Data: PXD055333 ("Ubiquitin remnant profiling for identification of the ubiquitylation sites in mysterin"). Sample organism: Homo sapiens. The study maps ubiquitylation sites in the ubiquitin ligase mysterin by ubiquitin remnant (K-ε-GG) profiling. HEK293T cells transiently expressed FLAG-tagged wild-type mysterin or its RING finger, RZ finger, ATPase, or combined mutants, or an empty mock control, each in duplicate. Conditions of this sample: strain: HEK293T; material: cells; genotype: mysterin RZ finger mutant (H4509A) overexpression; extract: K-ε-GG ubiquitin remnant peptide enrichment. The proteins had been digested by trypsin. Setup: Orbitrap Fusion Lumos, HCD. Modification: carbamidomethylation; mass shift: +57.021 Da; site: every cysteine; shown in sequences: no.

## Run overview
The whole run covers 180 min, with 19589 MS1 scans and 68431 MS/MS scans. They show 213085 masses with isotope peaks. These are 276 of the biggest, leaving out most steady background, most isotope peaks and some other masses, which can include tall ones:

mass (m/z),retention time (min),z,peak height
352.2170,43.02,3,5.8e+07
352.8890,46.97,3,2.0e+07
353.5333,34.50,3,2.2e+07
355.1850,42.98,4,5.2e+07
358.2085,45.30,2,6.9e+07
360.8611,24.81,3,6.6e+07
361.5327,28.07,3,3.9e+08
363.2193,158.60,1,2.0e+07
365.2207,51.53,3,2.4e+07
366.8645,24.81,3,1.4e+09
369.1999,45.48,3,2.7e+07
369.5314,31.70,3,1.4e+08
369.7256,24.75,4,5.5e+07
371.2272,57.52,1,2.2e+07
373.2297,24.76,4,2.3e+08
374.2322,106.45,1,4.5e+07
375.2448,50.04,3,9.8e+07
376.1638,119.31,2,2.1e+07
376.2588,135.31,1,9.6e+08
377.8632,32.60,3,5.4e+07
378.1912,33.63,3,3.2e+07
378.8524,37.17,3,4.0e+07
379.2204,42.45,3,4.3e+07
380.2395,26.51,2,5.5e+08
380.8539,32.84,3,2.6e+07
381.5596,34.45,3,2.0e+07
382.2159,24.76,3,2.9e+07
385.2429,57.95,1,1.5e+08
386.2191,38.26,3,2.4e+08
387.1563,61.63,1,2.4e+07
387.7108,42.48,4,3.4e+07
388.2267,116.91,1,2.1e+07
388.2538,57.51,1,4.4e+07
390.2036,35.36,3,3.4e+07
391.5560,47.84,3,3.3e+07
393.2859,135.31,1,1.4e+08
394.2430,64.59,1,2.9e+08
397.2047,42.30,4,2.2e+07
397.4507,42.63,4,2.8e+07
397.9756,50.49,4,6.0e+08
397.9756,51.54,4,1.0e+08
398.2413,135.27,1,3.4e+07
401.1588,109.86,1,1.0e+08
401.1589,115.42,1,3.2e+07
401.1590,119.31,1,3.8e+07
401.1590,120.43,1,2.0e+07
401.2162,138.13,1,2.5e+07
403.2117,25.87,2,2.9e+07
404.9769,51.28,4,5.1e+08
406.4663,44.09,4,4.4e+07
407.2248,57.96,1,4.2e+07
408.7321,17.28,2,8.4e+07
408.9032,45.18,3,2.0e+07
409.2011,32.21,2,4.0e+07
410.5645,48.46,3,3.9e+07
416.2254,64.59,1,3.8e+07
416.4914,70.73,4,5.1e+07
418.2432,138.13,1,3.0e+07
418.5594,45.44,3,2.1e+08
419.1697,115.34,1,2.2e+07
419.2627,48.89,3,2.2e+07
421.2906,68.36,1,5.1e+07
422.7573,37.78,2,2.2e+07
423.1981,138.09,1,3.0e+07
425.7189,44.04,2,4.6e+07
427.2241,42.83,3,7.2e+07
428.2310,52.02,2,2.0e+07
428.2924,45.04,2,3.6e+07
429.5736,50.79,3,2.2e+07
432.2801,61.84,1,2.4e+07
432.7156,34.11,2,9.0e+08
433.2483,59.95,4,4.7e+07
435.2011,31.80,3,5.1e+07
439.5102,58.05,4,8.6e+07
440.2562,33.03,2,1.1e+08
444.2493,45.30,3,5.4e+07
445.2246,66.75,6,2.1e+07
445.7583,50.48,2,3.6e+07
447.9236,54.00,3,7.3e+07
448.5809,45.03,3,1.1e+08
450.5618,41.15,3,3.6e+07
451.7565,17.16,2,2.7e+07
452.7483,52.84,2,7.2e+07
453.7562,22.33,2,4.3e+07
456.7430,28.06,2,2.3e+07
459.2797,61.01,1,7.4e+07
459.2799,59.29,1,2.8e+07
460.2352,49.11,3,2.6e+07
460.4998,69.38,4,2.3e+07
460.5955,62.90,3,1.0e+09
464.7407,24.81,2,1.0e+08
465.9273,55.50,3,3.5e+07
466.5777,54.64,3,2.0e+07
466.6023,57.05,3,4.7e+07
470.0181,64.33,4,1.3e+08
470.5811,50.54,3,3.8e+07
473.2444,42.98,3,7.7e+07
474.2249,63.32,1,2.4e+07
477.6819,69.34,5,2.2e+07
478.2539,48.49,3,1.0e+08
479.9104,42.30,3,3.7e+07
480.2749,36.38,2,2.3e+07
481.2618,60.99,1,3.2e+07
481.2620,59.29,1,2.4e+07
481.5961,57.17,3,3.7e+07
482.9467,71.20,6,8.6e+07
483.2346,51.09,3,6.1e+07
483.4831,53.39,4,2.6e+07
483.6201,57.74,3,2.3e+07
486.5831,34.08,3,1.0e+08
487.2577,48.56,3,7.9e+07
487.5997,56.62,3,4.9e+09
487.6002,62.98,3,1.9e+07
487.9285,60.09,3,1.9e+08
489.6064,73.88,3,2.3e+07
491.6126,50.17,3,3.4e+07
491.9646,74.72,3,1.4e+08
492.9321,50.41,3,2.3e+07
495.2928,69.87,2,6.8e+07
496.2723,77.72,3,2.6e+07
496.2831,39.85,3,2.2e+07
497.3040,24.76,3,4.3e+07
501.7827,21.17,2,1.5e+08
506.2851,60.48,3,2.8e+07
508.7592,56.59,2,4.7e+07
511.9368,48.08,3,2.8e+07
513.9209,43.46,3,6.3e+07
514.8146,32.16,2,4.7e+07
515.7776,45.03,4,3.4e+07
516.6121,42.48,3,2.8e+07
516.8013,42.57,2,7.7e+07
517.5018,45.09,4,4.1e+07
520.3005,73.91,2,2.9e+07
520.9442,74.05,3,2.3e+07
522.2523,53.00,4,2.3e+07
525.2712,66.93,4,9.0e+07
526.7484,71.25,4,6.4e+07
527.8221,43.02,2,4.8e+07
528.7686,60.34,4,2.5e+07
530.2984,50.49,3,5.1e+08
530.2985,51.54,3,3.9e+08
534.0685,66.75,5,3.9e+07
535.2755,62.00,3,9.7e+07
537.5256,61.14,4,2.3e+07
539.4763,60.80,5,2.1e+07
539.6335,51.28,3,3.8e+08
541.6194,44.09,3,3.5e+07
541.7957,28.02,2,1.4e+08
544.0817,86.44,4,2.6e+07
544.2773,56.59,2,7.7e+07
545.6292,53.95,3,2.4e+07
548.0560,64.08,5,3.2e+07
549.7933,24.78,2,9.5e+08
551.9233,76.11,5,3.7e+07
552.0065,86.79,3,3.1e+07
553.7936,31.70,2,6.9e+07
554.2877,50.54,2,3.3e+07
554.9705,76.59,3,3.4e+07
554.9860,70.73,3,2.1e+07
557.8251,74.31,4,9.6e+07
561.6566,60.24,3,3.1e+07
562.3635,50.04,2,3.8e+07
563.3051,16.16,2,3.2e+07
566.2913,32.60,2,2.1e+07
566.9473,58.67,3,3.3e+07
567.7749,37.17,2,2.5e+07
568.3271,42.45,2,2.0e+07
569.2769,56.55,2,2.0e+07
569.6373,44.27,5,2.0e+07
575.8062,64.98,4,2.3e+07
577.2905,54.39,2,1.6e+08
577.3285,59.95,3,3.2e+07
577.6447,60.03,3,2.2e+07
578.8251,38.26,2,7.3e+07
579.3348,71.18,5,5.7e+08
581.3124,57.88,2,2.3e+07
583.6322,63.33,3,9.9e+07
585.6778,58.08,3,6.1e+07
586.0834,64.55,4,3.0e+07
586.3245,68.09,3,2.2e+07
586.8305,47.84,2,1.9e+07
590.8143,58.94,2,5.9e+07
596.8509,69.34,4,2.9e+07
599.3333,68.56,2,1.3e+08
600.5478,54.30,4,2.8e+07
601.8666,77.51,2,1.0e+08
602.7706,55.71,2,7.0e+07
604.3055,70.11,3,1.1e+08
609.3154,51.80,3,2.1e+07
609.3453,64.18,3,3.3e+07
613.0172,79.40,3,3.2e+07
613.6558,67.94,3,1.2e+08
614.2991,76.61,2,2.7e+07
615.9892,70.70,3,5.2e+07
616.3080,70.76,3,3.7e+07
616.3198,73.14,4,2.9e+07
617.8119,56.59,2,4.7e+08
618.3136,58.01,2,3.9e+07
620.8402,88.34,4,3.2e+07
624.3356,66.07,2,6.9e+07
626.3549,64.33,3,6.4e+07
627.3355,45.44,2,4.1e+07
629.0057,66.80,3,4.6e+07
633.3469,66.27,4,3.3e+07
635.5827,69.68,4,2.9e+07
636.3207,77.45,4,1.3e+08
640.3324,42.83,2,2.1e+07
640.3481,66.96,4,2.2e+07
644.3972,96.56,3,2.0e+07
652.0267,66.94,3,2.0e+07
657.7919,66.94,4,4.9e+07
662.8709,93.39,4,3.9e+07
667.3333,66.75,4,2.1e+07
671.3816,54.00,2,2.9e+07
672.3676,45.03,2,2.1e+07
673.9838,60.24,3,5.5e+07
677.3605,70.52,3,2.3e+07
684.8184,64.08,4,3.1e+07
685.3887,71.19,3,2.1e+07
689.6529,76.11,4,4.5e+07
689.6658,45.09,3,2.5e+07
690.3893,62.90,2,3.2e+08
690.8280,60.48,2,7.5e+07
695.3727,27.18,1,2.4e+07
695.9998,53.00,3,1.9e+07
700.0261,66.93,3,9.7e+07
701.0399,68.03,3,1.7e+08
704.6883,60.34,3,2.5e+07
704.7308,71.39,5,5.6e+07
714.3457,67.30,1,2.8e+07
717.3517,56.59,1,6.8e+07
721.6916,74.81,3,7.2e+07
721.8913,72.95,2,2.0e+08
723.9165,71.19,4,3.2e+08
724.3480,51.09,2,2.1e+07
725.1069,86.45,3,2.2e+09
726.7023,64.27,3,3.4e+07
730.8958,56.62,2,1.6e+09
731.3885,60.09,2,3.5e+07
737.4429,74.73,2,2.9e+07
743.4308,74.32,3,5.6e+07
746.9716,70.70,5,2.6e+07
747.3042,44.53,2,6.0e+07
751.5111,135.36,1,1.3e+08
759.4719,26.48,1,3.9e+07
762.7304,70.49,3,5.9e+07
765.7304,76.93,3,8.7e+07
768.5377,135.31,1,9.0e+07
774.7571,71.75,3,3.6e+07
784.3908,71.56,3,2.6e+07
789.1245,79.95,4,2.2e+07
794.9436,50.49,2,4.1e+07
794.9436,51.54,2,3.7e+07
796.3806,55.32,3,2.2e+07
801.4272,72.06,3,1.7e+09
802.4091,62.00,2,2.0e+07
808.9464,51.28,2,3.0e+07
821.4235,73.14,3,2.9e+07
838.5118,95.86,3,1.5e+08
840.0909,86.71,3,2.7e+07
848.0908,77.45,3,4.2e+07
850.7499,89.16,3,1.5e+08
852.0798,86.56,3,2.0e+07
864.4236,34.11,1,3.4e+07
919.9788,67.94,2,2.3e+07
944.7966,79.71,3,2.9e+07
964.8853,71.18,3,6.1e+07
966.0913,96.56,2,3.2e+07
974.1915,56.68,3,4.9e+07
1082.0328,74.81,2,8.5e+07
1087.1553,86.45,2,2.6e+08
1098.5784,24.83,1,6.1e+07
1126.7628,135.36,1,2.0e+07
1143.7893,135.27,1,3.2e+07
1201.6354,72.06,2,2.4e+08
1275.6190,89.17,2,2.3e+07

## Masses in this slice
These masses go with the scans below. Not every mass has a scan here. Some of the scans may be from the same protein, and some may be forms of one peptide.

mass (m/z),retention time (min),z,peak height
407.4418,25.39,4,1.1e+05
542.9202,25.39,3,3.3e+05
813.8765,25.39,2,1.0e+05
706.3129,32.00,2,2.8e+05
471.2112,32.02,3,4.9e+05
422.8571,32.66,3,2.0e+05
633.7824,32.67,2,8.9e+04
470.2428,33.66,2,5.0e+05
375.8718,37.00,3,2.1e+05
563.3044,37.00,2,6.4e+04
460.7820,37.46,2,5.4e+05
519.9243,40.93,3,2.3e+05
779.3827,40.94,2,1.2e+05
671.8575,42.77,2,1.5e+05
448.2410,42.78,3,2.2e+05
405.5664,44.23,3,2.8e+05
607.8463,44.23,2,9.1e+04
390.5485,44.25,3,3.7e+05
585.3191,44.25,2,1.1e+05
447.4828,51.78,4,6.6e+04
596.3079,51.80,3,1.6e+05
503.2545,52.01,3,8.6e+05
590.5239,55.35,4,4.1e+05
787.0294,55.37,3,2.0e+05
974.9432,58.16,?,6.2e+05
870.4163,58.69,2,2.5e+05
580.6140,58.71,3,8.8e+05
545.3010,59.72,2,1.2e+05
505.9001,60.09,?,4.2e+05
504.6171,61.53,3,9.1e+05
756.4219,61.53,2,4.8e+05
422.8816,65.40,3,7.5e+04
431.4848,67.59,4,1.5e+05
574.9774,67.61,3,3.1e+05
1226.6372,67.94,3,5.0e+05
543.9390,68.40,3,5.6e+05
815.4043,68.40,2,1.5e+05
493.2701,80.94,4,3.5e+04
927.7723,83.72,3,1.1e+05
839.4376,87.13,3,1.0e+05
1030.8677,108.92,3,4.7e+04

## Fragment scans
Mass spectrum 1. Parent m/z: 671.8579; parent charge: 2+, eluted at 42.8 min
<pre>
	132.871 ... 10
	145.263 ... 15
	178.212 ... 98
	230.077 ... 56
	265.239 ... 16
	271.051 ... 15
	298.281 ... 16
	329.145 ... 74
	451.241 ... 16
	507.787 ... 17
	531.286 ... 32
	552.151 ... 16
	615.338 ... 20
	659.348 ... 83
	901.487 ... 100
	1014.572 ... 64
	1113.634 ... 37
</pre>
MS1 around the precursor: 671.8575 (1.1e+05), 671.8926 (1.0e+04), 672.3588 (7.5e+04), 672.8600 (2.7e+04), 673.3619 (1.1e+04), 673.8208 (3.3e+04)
Proposed peptide: NDVLK(gg)QEVQR
Chance of being right: 99%
Source protein: Sedoheptulokinase (SHPK, Q9UHJ6)
Fragment annotation:
531.29	y4+
659.35	y5+
901.49	y6+
451.24	y6++
1014.57	y7+
507.79	y7++
1113.63	y8+
230.08	b2+
329.15	b3+

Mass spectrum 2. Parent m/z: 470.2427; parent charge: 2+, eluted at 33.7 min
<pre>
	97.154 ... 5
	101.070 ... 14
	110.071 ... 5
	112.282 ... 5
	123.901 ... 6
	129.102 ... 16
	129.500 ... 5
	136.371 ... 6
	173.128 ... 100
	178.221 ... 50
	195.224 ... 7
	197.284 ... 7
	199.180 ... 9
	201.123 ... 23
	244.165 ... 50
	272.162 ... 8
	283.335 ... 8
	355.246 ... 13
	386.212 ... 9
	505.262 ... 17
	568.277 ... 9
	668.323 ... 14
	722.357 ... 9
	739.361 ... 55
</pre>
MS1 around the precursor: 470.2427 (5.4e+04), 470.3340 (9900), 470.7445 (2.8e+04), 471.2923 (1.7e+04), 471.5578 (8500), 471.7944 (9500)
Proposed peptide: TVAYTEQK
Chance of being right: 70%
Source protein: Protein disulfide-isomerase A3 (PDIA3, P30101), if the peptide is right
Fragment annotation:
505.26	y4+
668.32	y5+
739.36	y6+
201.12	b2+
272.16	b3+
129.10	y1-H2O+
173.13	a2+
244.17	a3+
101.07	Imm-Q

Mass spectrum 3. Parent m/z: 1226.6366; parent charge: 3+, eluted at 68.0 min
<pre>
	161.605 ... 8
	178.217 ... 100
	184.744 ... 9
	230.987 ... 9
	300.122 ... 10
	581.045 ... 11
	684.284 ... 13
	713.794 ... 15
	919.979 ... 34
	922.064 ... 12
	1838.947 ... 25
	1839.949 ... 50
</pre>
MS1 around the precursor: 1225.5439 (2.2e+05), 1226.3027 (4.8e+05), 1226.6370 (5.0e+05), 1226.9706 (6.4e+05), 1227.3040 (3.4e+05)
Proposed peptide: YILDFIAALVSAFDIGEEK(gg)TRVGVVQYSSDTR with an M+1 precursor
Chance of being right: 60%
Close rivals: GLGFSIAGGVGNQHIPGDNSIYVTKIIEGGAAHKDGK (10%)
Source protein: Collagen alpha-1(XII) chain (COL12A1, Q99715), if the peptide is right
Fragment annotation for the first candidate:
919.98	y15++
1838.95	b17+
1839.95	b17+ isotope

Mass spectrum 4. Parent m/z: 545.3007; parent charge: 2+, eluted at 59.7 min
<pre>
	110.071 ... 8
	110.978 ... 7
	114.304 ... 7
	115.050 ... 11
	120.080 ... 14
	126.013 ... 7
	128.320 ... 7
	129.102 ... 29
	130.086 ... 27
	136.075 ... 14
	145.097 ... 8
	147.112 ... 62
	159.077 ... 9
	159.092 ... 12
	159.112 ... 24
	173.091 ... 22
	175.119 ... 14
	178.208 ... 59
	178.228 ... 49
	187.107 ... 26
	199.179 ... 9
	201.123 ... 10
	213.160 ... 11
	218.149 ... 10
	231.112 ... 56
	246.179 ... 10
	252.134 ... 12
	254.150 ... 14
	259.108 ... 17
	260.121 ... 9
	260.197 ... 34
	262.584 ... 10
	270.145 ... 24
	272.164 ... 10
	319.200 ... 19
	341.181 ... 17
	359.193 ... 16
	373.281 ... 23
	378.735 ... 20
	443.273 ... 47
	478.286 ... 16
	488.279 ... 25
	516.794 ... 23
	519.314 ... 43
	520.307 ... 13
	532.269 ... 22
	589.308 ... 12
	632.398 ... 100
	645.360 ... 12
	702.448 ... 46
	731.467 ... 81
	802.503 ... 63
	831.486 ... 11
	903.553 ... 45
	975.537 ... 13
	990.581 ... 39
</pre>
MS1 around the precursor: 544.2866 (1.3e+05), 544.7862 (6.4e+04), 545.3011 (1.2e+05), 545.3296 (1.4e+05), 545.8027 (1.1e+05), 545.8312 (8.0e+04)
Proposed peptide: (pyro)-QFESK(gg)IIK
Chance of being right: 99%
Source protein: E3 ubiquitin-protein ligase makorin-1 (MKRN1, Q9UHC7)
Fragment annotation:
147.11	y1+
260.20	y2+
373.28	y3+
702.45	y5+
831.49	y6+
259.11	b2+
129.10	y1-H2O+
130.09	y1-NH3+
231.11	a2+
120.08	Imm-F
Looks chimeric with: VSTAVLSITAK, 2+, precursor 545.33. Ions: b2+ 187.11, y2+ 218.15, y3+ 319.20, b4+ 359.19, y5+ 519.31, y6+ 632.40, y7+ 731.47, y8+ 802.50, y9+ 903.55, y10+ 990.58

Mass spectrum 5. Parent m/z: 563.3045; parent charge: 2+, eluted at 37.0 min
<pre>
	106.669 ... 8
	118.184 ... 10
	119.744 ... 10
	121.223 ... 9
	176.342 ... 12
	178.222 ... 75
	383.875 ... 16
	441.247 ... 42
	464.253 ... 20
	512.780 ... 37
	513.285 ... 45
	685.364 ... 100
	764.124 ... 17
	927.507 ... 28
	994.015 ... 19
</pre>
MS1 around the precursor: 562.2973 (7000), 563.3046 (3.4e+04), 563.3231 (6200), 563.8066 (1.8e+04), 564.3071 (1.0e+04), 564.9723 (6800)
Proposed peptide: TPK(gg)PGELGGR
Chance of being right: 90%
Source protein: Peptide-N(4)-(N-acetyl-beta-glucosaminyl)asparagine amidase (NGLY1, Q96IV0)
Fragment annotation:
685.36	y7+
927.51	y8+
464.25	y8++
512.78	y9++
441.25	b3+
513.29	y5-H2O+

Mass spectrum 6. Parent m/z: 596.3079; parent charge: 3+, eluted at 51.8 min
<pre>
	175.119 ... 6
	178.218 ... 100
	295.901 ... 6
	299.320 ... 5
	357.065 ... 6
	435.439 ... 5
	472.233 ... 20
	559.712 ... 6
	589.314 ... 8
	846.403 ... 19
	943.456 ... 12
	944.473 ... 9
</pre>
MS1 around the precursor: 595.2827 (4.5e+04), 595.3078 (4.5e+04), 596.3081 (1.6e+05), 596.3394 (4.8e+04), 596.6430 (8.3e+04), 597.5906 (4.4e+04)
Proposed peptide: KVPDFLGSPGAEGK(gg)DR
Chance of being right: 90%
Source protein: Intraflagellar transport protein 140 homolog (IFT140, Q96RY7)
Fragment annotation:
175.12	y1+
846.40	y7+
943.46	y8+
472.23	y8++

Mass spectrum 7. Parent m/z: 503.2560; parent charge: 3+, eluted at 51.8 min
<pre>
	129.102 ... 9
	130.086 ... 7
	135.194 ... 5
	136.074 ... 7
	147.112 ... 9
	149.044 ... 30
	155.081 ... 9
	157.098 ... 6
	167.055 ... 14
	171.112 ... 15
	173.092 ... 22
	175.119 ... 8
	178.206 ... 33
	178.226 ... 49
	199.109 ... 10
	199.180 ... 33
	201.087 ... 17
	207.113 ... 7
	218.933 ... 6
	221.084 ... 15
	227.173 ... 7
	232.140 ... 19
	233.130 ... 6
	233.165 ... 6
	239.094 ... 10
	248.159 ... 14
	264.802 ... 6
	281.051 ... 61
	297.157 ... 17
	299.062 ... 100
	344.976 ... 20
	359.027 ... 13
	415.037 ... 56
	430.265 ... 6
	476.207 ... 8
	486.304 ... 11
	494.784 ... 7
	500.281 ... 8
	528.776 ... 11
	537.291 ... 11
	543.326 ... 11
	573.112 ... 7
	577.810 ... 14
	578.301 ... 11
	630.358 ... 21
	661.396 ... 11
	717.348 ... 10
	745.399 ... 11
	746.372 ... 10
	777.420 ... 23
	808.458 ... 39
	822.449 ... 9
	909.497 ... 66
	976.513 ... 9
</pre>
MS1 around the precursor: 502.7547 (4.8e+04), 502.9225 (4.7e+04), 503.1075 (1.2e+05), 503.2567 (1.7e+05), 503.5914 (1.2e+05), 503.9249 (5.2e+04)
Proposed peptide: AEFSPAQFSGPK(gg)K
Chance of being right: 99%
Source protein: E3 ubiquitin-protein ligase RNF10 (RNF10, Q8N5U6)
Fragment annotation:
147.11	y1+
486.30	y3+
543.33	y4+
630.36	y5+
777.42	y6+
976.51	y8+
537.29	y9++
201.09	b2+
129.10	y1-H2O+
130.09	y1-NH3+
528.78	y9-NH3++
173.09	a2+

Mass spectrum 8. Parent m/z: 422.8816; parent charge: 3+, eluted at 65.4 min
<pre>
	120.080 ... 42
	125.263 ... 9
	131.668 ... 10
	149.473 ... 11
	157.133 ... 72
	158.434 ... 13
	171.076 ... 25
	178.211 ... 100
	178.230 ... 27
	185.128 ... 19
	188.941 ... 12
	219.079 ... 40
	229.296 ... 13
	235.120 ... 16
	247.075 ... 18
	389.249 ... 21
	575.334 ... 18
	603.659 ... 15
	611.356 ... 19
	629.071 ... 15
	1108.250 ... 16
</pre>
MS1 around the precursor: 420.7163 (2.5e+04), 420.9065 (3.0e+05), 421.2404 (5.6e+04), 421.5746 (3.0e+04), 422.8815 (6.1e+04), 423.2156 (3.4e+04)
Proposed peptide: ALDMFNWK(gg)K
Chance of being right: 85%
Source protein: Intraflagellar transport protein 140 homolog (IFT140, Q96RY7)
Fragment annotation:
389.25	y2+
575.33	y3+
185.13	b2+
157.13	a2+
120.08	Imm-F

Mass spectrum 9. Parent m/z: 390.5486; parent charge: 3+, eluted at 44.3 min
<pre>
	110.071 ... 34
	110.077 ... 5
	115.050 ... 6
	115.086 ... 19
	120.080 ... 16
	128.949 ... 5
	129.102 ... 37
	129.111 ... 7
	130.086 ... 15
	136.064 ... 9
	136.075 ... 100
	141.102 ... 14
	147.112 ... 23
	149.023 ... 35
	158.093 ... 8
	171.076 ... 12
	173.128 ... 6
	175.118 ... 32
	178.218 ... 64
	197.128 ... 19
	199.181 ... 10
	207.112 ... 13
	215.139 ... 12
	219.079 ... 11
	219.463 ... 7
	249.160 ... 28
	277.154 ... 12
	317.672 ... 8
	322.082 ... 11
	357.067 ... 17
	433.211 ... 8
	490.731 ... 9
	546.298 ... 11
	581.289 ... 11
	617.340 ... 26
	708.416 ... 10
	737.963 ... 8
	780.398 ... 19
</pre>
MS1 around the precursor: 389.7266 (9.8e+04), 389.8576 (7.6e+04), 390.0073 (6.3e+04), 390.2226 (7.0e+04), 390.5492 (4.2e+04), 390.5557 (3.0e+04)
Proposed peptide: YIIYAK(gg)ER
Chance of being right: 99%
Source protein: DNA replication licensing factor MCM2 (MCM2, P49736)
Fragment annotation:
175.12	y1+
546.30	y3+
617.34	y4+
780.40	y5+
277.15	b2+
158.09	y1-NH3+
249.16	a2+
136.08	Imm-Y

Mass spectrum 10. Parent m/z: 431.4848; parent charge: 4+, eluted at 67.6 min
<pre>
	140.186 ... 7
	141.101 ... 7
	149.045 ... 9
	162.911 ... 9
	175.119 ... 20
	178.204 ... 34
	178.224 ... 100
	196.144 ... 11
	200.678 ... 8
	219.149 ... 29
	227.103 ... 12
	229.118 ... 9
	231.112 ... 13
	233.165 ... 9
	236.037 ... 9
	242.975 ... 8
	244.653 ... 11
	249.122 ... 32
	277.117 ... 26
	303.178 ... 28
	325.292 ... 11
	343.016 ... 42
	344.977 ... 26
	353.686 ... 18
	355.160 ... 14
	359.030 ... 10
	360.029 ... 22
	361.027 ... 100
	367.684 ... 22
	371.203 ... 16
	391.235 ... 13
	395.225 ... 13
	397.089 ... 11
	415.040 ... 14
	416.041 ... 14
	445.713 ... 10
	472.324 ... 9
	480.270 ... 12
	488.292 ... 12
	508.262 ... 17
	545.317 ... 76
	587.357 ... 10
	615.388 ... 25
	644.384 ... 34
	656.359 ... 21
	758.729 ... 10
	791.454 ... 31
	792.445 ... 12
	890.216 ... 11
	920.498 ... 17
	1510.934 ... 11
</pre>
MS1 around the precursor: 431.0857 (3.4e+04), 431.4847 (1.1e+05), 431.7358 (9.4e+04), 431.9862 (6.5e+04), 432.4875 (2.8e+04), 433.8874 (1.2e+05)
Proposed peptide: VKLDEAFEFVK(gg)QR
Chance of being right: 99%
Source protein: Dual specificity protein phosphatase 1 (DUSP1, P28562)
Fragment annotation:
175.12	y1+
303.18	y2+
545.32	y3+
644.38	y4+
791.45	y5+
920.50	y6+
656.36	b6+

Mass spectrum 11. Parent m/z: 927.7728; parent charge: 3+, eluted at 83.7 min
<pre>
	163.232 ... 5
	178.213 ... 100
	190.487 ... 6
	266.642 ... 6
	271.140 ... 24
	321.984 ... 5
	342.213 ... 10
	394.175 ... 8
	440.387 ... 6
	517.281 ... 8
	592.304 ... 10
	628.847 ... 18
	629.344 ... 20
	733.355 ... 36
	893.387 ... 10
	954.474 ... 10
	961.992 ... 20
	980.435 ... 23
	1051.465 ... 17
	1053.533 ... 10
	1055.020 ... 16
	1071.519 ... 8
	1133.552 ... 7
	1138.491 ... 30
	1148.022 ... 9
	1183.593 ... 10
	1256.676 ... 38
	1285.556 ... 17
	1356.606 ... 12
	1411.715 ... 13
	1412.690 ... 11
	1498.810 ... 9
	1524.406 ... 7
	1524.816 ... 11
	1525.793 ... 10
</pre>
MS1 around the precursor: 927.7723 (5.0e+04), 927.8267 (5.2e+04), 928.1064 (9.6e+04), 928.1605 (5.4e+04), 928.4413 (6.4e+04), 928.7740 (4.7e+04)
Proposed peptide: AAQVFFLK(gg)GGYEAFSASCPELCSK
Chance of being right: 90%
Source protein: Dual specificity protein phosphatase 1 (DUSP1, P28562)
Fragment annotation:
394.18	y3+
733.36	y6+
893.39	y7+
980.44	y8+
1051.47	y9+
1138.49	y10+
1285.56	y11+
1356.61	y12+
271.14	b3+
517.28	b5+

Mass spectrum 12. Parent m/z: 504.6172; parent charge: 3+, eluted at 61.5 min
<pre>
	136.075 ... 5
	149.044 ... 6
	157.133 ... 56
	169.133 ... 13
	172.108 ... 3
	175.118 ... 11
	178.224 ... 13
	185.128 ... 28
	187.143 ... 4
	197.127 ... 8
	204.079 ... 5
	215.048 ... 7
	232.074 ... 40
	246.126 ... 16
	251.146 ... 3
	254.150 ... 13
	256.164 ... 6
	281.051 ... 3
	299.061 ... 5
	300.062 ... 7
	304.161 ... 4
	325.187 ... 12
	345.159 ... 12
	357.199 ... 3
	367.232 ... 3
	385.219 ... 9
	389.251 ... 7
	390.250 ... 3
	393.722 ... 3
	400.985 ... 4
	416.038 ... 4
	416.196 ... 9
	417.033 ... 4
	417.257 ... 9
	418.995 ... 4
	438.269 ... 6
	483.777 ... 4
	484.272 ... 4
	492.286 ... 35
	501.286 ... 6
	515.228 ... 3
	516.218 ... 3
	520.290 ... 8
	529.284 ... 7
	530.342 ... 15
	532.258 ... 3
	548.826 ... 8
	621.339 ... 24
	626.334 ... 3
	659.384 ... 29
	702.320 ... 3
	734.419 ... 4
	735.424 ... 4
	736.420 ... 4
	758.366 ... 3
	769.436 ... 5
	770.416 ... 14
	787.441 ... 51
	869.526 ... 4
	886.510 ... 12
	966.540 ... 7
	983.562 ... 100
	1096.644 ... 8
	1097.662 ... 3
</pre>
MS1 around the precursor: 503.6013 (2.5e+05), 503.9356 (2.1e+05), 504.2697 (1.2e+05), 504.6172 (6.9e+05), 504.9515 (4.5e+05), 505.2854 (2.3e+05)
Proposed peptide: ALACIPVQELK(gg)R
Chance of being right: 99%
Source protein: Peptide-N(4)-(N-acetyl-beta-glucosaminyl)asparagine amidase (NGLY1, Q96IV0)
Fragment annotation:
175.12	y1+
417.26	y2+
530.34	y3+
659.38	y4+
787.44	y5+
886.51	y6+
983.56	y7+
492.29	y7++
1096.64	y8+
548.83	y8++
185.13	b2+
256.16	b3+
416.20	b4+
529.28	b5+
626.33	b6+
769.44	y5-H2O+
770.42	y5-NH3+
385.22	y5-H2O++
966.54	y7-NH3+
483.78	y7-NH3++
157.13	a2+
501.29	a5+
169.13	int(PV-CO)
197.13	int(PV)
204.08	int(AC-CO)
232.07	int(AC)
325.19	int(PVQ)
345.16	int(LAC)
438.27	int(IPVQ)

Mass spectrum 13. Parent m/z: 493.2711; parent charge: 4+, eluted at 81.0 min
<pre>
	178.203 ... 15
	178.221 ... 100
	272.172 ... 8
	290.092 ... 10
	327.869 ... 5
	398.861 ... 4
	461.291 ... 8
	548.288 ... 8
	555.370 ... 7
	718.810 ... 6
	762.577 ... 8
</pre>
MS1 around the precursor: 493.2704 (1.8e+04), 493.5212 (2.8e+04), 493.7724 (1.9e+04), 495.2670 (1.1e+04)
Proposed peptide: K(gg)INLNHLLNFTFEPR
Chance of being right: 30%
Source protein: E3 ubiquitin-protein ligase RNF10 (RNF10, Q8N5U6), if the peptide is right
Fragment annotation:
272.17	y2+
548.29	y4+

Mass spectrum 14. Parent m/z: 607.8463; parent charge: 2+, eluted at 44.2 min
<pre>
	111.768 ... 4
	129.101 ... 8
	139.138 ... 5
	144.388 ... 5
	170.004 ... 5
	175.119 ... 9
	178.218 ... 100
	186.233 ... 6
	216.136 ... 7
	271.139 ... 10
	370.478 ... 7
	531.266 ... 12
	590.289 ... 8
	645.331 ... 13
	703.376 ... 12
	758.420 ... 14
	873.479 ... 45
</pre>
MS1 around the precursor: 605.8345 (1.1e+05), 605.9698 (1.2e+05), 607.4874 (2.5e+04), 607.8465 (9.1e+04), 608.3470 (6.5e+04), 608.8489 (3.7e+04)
Proposed peptide: VK(gg)GLLAAGTDR
Chance of being right: 90%
Source protein: Intraflagellar transport protein 140 homolog (IFT140, Q96RY7)
Fragment annotation:
175.12	y1+
590.29	y6+
703.38	y7+
873.48	y9+

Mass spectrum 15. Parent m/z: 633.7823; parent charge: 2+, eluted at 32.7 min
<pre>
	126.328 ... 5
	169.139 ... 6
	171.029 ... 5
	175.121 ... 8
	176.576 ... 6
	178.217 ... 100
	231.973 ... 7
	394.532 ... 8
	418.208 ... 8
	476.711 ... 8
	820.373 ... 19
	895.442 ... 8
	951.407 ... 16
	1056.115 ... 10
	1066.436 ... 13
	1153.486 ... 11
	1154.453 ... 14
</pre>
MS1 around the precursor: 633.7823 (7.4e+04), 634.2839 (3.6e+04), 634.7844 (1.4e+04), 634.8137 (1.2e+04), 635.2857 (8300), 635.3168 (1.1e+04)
Proposed peptide: ISDMCK(gg)ENR
Chance of being right: 99%
Source protein: DNA replication licensing factor MCM2 (MCM2, P49736)
Fragment annotation:
175.12	y1+
418.21	y3+
820.37	y5+
951.41	y6+
1066.44	y7+
1153.49	y8+

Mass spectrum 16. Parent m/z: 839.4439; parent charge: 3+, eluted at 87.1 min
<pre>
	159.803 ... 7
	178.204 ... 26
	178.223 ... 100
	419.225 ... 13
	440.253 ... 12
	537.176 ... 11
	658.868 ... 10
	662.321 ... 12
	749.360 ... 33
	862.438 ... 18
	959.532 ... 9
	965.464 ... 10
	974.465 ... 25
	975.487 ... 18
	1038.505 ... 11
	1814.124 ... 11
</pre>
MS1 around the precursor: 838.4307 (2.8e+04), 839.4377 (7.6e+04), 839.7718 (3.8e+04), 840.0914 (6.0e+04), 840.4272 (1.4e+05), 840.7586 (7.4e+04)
Proposed peptide: no peptide assigned

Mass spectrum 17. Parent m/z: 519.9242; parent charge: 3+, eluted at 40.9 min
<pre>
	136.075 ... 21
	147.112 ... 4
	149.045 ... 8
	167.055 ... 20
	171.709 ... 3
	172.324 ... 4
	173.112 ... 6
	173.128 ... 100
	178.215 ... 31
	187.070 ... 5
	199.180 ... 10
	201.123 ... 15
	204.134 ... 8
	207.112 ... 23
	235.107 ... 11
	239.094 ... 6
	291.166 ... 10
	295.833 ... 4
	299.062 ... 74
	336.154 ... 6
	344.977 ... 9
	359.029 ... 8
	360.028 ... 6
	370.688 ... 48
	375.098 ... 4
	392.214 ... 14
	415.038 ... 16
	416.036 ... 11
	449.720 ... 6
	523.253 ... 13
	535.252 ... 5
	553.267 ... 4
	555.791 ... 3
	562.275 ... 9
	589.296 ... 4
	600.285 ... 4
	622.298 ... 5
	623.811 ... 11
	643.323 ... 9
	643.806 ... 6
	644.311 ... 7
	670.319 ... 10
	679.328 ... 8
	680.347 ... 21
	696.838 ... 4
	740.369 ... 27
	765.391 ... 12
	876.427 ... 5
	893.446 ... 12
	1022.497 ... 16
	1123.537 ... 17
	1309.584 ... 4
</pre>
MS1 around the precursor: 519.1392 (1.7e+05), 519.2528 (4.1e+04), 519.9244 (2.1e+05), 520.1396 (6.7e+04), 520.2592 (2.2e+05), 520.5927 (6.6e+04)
Proposed peptide: TVAYTEQK(gg)MTSGK
Chance of being right: 99%
Source protein: Protein disulfide-isomerase A3 (PDIA3, P30101)
Fragment annotation:
147.11	y1+
204.13	y2+
291.17	y3+
392.21	y4+
523.25	y5+
765.39	y6+
893.45	y7+
1022.50	y8+
1123.54	y9+
562.28	y9++
643.81	y10++
679.33	y11++
201.12	b2+
876.43	y7-NH3+
553.27	y9-H2O++
670.32	y11-H2O++
173.13	a2+
336.15	int(AYT)
136.08	Imm-Y
644.31	y10++ isotope

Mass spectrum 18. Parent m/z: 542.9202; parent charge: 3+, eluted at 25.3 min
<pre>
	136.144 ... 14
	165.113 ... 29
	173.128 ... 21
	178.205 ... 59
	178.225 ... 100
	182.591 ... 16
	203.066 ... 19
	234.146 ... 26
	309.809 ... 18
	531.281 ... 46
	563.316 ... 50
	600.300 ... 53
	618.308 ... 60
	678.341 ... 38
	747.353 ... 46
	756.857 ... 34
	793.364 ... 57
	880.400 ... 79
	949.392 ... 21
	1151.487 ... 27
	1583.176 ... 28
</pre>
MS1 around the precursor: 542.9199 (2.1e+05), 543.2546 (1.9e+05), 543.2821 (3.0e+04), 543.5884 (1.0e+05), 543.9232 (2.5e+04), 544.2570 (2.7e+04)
Proposed peptide: KSLSDSESDDSK(gg)SK
Chance of being right: 98%
Source protein: Chromobox protein homolog 3 (CBX3, Q13185)
Fragment annotation:
234.15	y2+
563.32	y4+
678.34	y5+
793.36	y6+
880.40	y7+
165.11	b3++
531.28	b5+
618.31	b6+
747.35	b7+
1151.49	b11+
600.30	b6-H2O+
203.07	int(SD)

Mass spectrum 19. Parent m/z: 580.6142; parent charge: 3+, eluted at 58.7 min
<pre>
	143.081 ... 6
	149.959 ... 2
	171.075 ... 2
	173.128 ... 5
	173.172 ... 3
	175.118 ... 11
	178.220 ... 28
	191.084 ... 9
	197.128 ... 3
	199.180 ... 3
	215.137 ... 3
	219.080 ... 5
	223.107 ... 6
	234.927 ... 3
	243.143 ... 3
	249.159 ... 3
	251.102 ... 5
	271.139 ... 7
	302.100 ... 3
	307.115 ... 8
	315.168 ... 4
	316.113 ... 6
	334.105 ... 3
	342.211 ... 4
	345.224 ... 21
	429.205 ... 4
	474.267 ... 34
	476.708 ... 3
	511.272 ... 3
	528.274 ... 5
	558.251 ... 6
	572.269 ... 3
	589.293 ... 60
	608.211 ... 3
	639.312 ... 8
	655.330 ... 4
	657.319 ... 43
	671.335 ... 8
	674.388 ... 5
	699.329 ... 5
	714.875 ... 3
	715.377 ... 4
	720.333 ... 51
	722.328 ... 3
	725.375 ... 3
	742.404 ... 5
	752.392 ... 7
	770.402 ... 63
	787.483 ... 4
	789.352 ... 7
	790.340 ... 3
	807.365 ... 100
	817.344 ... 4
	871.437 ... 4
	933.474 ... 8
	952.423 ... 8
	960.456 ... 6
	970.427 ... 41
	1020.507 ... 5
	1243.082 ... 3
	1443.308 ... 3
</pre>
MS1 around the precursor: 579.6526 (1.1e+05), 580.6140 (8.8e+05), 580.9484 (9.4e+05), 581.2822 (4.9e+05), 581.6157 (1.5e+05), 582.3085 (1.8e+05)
Proposed peptide: VK(gg)GEEIYSMDEGIR
Chance of being right: 99%
Source protein: Importin-9 (IPO9, Q96P70)
Fragment annotation:
175.12	y1+
345.22	y3+
474.27	y4+
589.29	y5+
720.33	y6+
807.37	y7+
970.43	y8+
342.21	b2+
528.27	b4+
657.32	b5+
770.40	b6+
933.47	b7+
1020.51	b8+
572.27	y5-NH3+
789.35	y7-H2O+
790.34	y7-NH3+
952.42	y8-H2O+
476.71	y8-H2O++
639.31	b5-H2O+
752.39	b6-H2O+
742.40	a6+
191.08	int(SM-CO)
219.08	int(SM)
223.11	int(YS-CO)
251.10	int(YS)
302.10	int(DEG)
316.11	int(GEE)
334.11	int(SMD)
429.21	int(K(gg)GE)
558.25	int(K(gg)GEE)

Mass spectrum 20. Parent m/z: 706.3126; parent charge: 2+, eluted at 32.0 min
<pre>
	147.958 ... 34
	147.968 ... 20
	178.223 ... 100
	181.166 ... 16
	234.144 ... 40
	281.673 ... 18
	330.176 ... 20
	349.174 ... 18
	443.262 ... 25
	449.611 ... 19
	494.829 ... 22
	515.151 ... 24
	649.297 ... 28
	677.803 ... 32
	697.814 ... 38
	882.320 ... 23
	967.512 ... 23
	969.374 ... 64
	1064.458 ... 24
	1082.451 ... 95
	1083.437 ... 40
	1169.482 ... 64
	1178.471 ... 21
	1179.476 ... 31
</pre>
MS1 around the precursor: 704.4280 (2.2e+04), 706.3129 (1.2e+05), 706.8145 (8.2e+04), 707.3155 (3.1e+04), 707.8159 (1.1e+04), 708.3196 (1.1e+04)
Proposed peptide: K(gg)SLSDSESDDSK
Chance of being right: 99%
Source protein: Chromobox protein homolog 3 (CBX3, Q13185)
Fragment annotation:
234.14	y2+
349.17	y3+
882.32	y8+
969.37	y9+
1082.45	y10+
1169.48	y11+
330.18	b2+
443.26	b3+
1178.47	b10+
1064.46	y10-H2O+
1179.48	b10+ isotope

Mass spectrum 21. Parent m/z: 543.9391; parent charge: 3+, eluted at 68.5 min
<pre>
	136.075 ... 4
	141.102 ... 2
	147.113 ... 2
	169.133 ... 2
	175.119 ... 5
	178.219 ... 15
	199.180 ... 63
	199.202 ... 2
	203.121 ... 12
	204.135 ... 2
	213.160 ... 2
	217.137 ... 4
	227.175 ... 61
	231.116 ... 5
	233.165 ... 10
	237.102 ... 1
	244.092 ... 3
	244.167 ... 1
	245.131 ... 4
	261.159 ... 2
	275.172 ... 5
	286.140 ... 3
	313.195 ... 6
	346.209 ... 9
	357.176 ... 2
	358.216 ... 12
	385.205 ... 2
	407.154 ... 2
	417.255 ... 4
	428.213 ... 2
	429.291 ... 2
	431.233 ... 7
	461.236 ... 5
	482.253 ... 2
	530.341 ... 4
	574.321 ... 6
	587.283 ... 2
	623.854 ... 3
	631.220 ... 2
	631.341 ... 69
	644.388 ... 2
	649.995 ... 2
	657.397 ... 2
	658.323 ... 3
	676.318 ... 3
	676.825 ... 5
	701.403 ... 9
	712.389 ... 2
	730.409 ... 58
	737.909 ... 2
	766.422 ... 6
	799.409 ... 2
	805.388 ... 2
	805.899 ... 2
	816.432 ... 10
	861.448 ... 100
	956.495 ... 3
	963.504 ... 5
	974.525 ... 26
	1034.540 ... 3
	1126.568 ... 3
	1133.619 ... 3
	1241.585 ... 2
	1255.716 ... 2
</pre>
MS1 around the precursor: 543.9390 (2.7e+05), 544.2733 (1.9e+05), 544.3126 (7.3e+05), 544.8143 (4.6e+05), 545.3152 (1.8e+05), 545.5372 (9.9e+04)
Proposed peptide: FLQDYFDGNLK(gg)R
Chance of being right: 90%
Source protein: Protein disulfide-isomerase A3 (PDIA3, P30101)
Fragment annotation:
175.12	y1+
417.26	y2+
530.34	y3+
644.39	y4+
701.40	y5+
816.43	y6+
963.50	y7+
482.25	y7++
1126.57	y8+
1241.59	y9+
261.16	b2+
799.41	y6-NH3+
676.32	y10-H2O++
233.17	a2+
136.08	Imm-Y
676.83	y10-H2O++ isotope

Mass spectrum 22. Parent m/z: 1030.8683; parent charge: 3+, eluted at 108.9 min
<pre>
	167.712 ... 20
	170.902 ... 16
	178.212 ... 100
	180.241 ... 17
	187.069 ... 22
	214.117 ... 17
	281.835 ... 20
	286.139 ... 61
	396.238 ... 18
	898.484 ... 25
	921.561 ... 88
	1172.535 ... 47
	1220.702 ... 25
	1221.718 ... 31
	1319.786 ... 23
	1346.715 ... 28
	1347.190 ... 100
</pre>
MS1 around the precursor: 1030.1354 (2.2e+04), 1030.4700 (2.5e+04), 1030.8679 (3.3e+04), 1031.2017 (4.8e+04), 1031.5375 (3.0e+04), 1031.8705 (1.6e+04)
Proposed peptide: GEVLPEEITEESLEESVGK(gg)PLYLIFR
Chance of being right: 60%
Source protein: Integrator complex subunit 3 (INTS3, Q68E01), if the peptide is right
Fragment annotation:
921.56	y7+
1220.70	y9+
1319.79	y10+
1346.72	y22++
187.07	b2+
286.14	b3+

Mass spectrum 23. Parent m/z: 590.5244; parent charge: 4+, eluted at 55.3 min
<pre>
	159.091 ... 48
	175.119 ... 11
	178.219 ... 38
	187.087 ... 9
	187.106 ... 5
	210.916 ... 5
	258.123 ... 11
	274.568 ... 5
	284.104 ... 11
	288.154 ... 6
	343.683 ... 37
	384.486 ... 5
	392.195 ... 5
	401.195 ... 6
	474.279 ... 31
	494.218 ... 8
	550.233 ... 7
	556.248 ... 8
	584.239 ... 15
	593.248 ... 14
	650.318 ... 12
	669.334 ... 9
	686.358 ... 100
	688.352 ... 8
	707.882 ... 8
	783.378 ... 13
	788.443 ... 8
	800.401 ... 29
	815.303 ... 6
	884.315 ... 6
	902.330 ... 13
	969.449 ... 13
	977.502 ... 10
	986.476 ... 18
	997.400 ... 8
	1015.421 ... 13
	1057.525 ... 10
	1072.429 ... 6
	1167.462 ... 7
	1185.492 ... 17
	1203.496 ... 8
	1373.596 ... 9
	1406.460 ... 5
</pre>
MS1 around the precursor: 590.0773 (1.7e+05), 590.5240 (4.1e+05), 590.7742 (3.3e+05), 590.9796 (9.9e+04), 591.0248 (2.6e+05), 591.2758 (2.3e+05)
Proposed peptide: MSQSHEDSLTSVAWNPDGK(gg)R
Chance of being right: 99%
Source protein: WD repeat-containing protein 26 (WDR26, Q9H7D7)
Fragment annotation:
175.12	y1+
474.28	y3+
686.36	y5+
343.68	y5++
800.40	y6+
986.48	y7+
1057.53	y8+
815.30	b7+
902.33	b8+
1015.42	b9+
1203.50	b11+
1373.60	b13+
669.33	y5-NH3+
783.38	y6-NH3+
392.20	y6-NH3++
969.45	y7-NH3+
884.32	b8-H2O+
997.40	b9-H2O+
1185.49	b11-H2O+
593.25	b11-H2O++
187.11	int(SV)
258.12	int(AW)
288.15	int(TSV)
159.09	Imm-W

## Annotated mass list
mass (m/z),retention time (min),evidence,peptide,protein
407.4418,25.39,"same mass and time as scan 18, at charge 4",KSLSDSESDDSK(gg)SK,CBX3
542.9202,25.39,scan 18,KSLSDSESDDSK(gg)SK,CBX3
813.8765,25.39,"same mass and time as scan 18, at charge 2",KSLSDSESDDSK(gg)SK,CBX3
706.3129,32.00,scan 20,K(gg)SLSDSESDDSK,CBX3
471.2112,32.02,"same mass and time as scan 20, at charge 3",K(gg)SLSDSESDDSK,CBX3
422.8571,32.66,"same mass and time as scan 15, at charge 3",ISDMCK(gg)ENR,MCM2
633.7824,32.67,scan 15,ISDMCK(gg)ENR,MCM2
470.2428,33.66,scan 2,TVAYTEQK (uncertain),"PDIA3, if the peptide is right"
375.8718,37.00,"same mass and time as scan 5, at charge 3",TPK(gg)PGELGGR,NGLY1
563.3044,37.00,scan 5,TPK(gg)PGELGGR,NGLY1
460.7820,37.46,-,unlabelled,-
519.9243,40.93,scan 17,TVAYTEQK(gg)MTSGK,PDIA3
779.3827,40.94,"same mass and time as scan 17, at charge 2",TVAYTEQK(gg)MTSGK,PDIA3
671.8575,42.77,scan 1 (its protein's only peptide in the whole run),NDVLK(gg)QEVQR,SHPK (rests on one peptide)
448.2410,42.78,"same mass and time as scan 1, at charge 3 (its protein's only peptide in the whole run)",NDVLK(gg)QEVQR,SHPK (rests on one peptide)
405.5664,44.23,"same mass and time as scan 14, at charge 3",VK(gg)GLLAAGTDR,IFT140
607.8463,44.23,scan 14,VK(gg)GLLAAGTDR,IFT140
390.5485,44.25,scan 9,YIIYAK(gg)ER,MCM2
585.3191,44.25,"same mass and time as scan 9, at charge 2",YIIYAK(gg)ER,MCM2
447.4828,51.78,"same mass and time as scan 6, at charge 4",KVPDFLGSPGAEGK(gg)DR,IFT140
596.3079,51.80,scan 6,KVPDFLGSPGAEGK(gg)DR,IFT140
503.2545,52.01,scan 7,AEFSPAQFSGPK(gg)K,RNF10
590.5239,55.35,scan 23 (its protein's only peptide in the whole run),MSQSHEDSLTSVAWNPDGK(gg)R,WDR26 (rests on one peptide)
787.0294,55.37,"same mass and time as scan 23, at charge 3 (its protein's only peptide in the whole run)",MSQSHEDSLTSVAWNPDGK(gg)R,WDR26 (rests on one peptide)
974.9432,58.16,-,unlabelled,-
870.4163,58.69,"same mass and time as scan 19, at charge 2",VK(gg)GEEIYSMDEGIR,IPO9
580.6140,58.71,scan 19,VK(gg)GEEIYSMDEGIR,IPO9
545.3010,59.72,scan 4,(pyro)-QFESK(gg)IIK,MKRN1
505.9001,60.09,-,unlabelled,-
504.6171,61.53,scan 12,ALACIPVQELK(gg)R,NGLY1
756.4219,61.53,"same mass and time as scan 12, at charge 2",ALACIPVQELK(gg)R,NGLY1
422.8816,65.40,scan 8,ALDMFNWK(gg)K,IFT140
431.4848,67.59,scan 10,VKLDEAFEFVK(gg)QR,DUSP1
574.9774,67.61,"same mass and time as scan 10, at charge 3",VKLDEAFEFVK(gg)QR,DUSP1
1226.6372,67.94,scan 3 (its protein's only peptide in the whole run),YILDFIAALVSAFDIGEEK(gg)TRVGVVQYSSDTR with an M+1 precursor (uncertain),"COL12A1, if the peptide is right (rests on one peptide)"
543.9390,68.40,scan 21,FLQDYFDGNLK(gg)R,PDIA3
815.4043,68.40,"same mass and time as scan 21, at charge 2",FLQDYFDGNLK(gg)R,PDIA3
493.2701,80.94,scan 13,K(gg)INLNHLLNFTFEPR (only a guess),"RNF10, if the peptide is right"
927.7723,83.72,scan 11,AAQVFFLK(gg)GGYEAFSASCPELCSK,DUSP1
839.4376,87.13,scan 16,unlabelled,-
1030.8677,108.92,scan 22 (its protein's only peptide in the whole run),GEVLPEEITEESLEESVGK(gg)PLYLIFR (uncertain),"INTS3, if the peptide is right (rests on one peptide)"

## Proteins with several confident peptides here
- Scans 5 and 12: 2 peptides of Peptide-N(4)-(N-acetyl-beta-glucosaminyl)asparagine amidase (NGLY1, Q96IV0). These scans cover residues 194-205 and 449-458 of its 654 residues.
- Scans 6, 8 and 14: 3 peptides of Intraflagellar transport protein 140 homolog (IFT140, Q96RY7). These scans cover residues 180-188, 335-345 and 353-368 of its 1462 residues.
- Scans 9 and 15: 2 peptides of DNA replication licensing factor MCM2 (MCM2, P49736). These scans cover residues 219-227 and 723-730 of its 904 residues.
- Scans 10 and 11: 2 peptides of Dual specificity protein phosphatase 1 (DUSP1, P28562). These scans cover residues 115-138 and 279-291 of its 367 residues.
- Scans 17 and 21: 2 peptides of Protein disulfide-isomerase A3 (PDIA3, P30101). These scans cover residues 219-231 and 352-363 of its 505 residues. Scan 2 may belong here too.
- Scans 18 and 20: 2 peptides of Chromobox protein homolog 3 (CBX3, Q13185). These scans cover residues 92-105 of its 183 residues.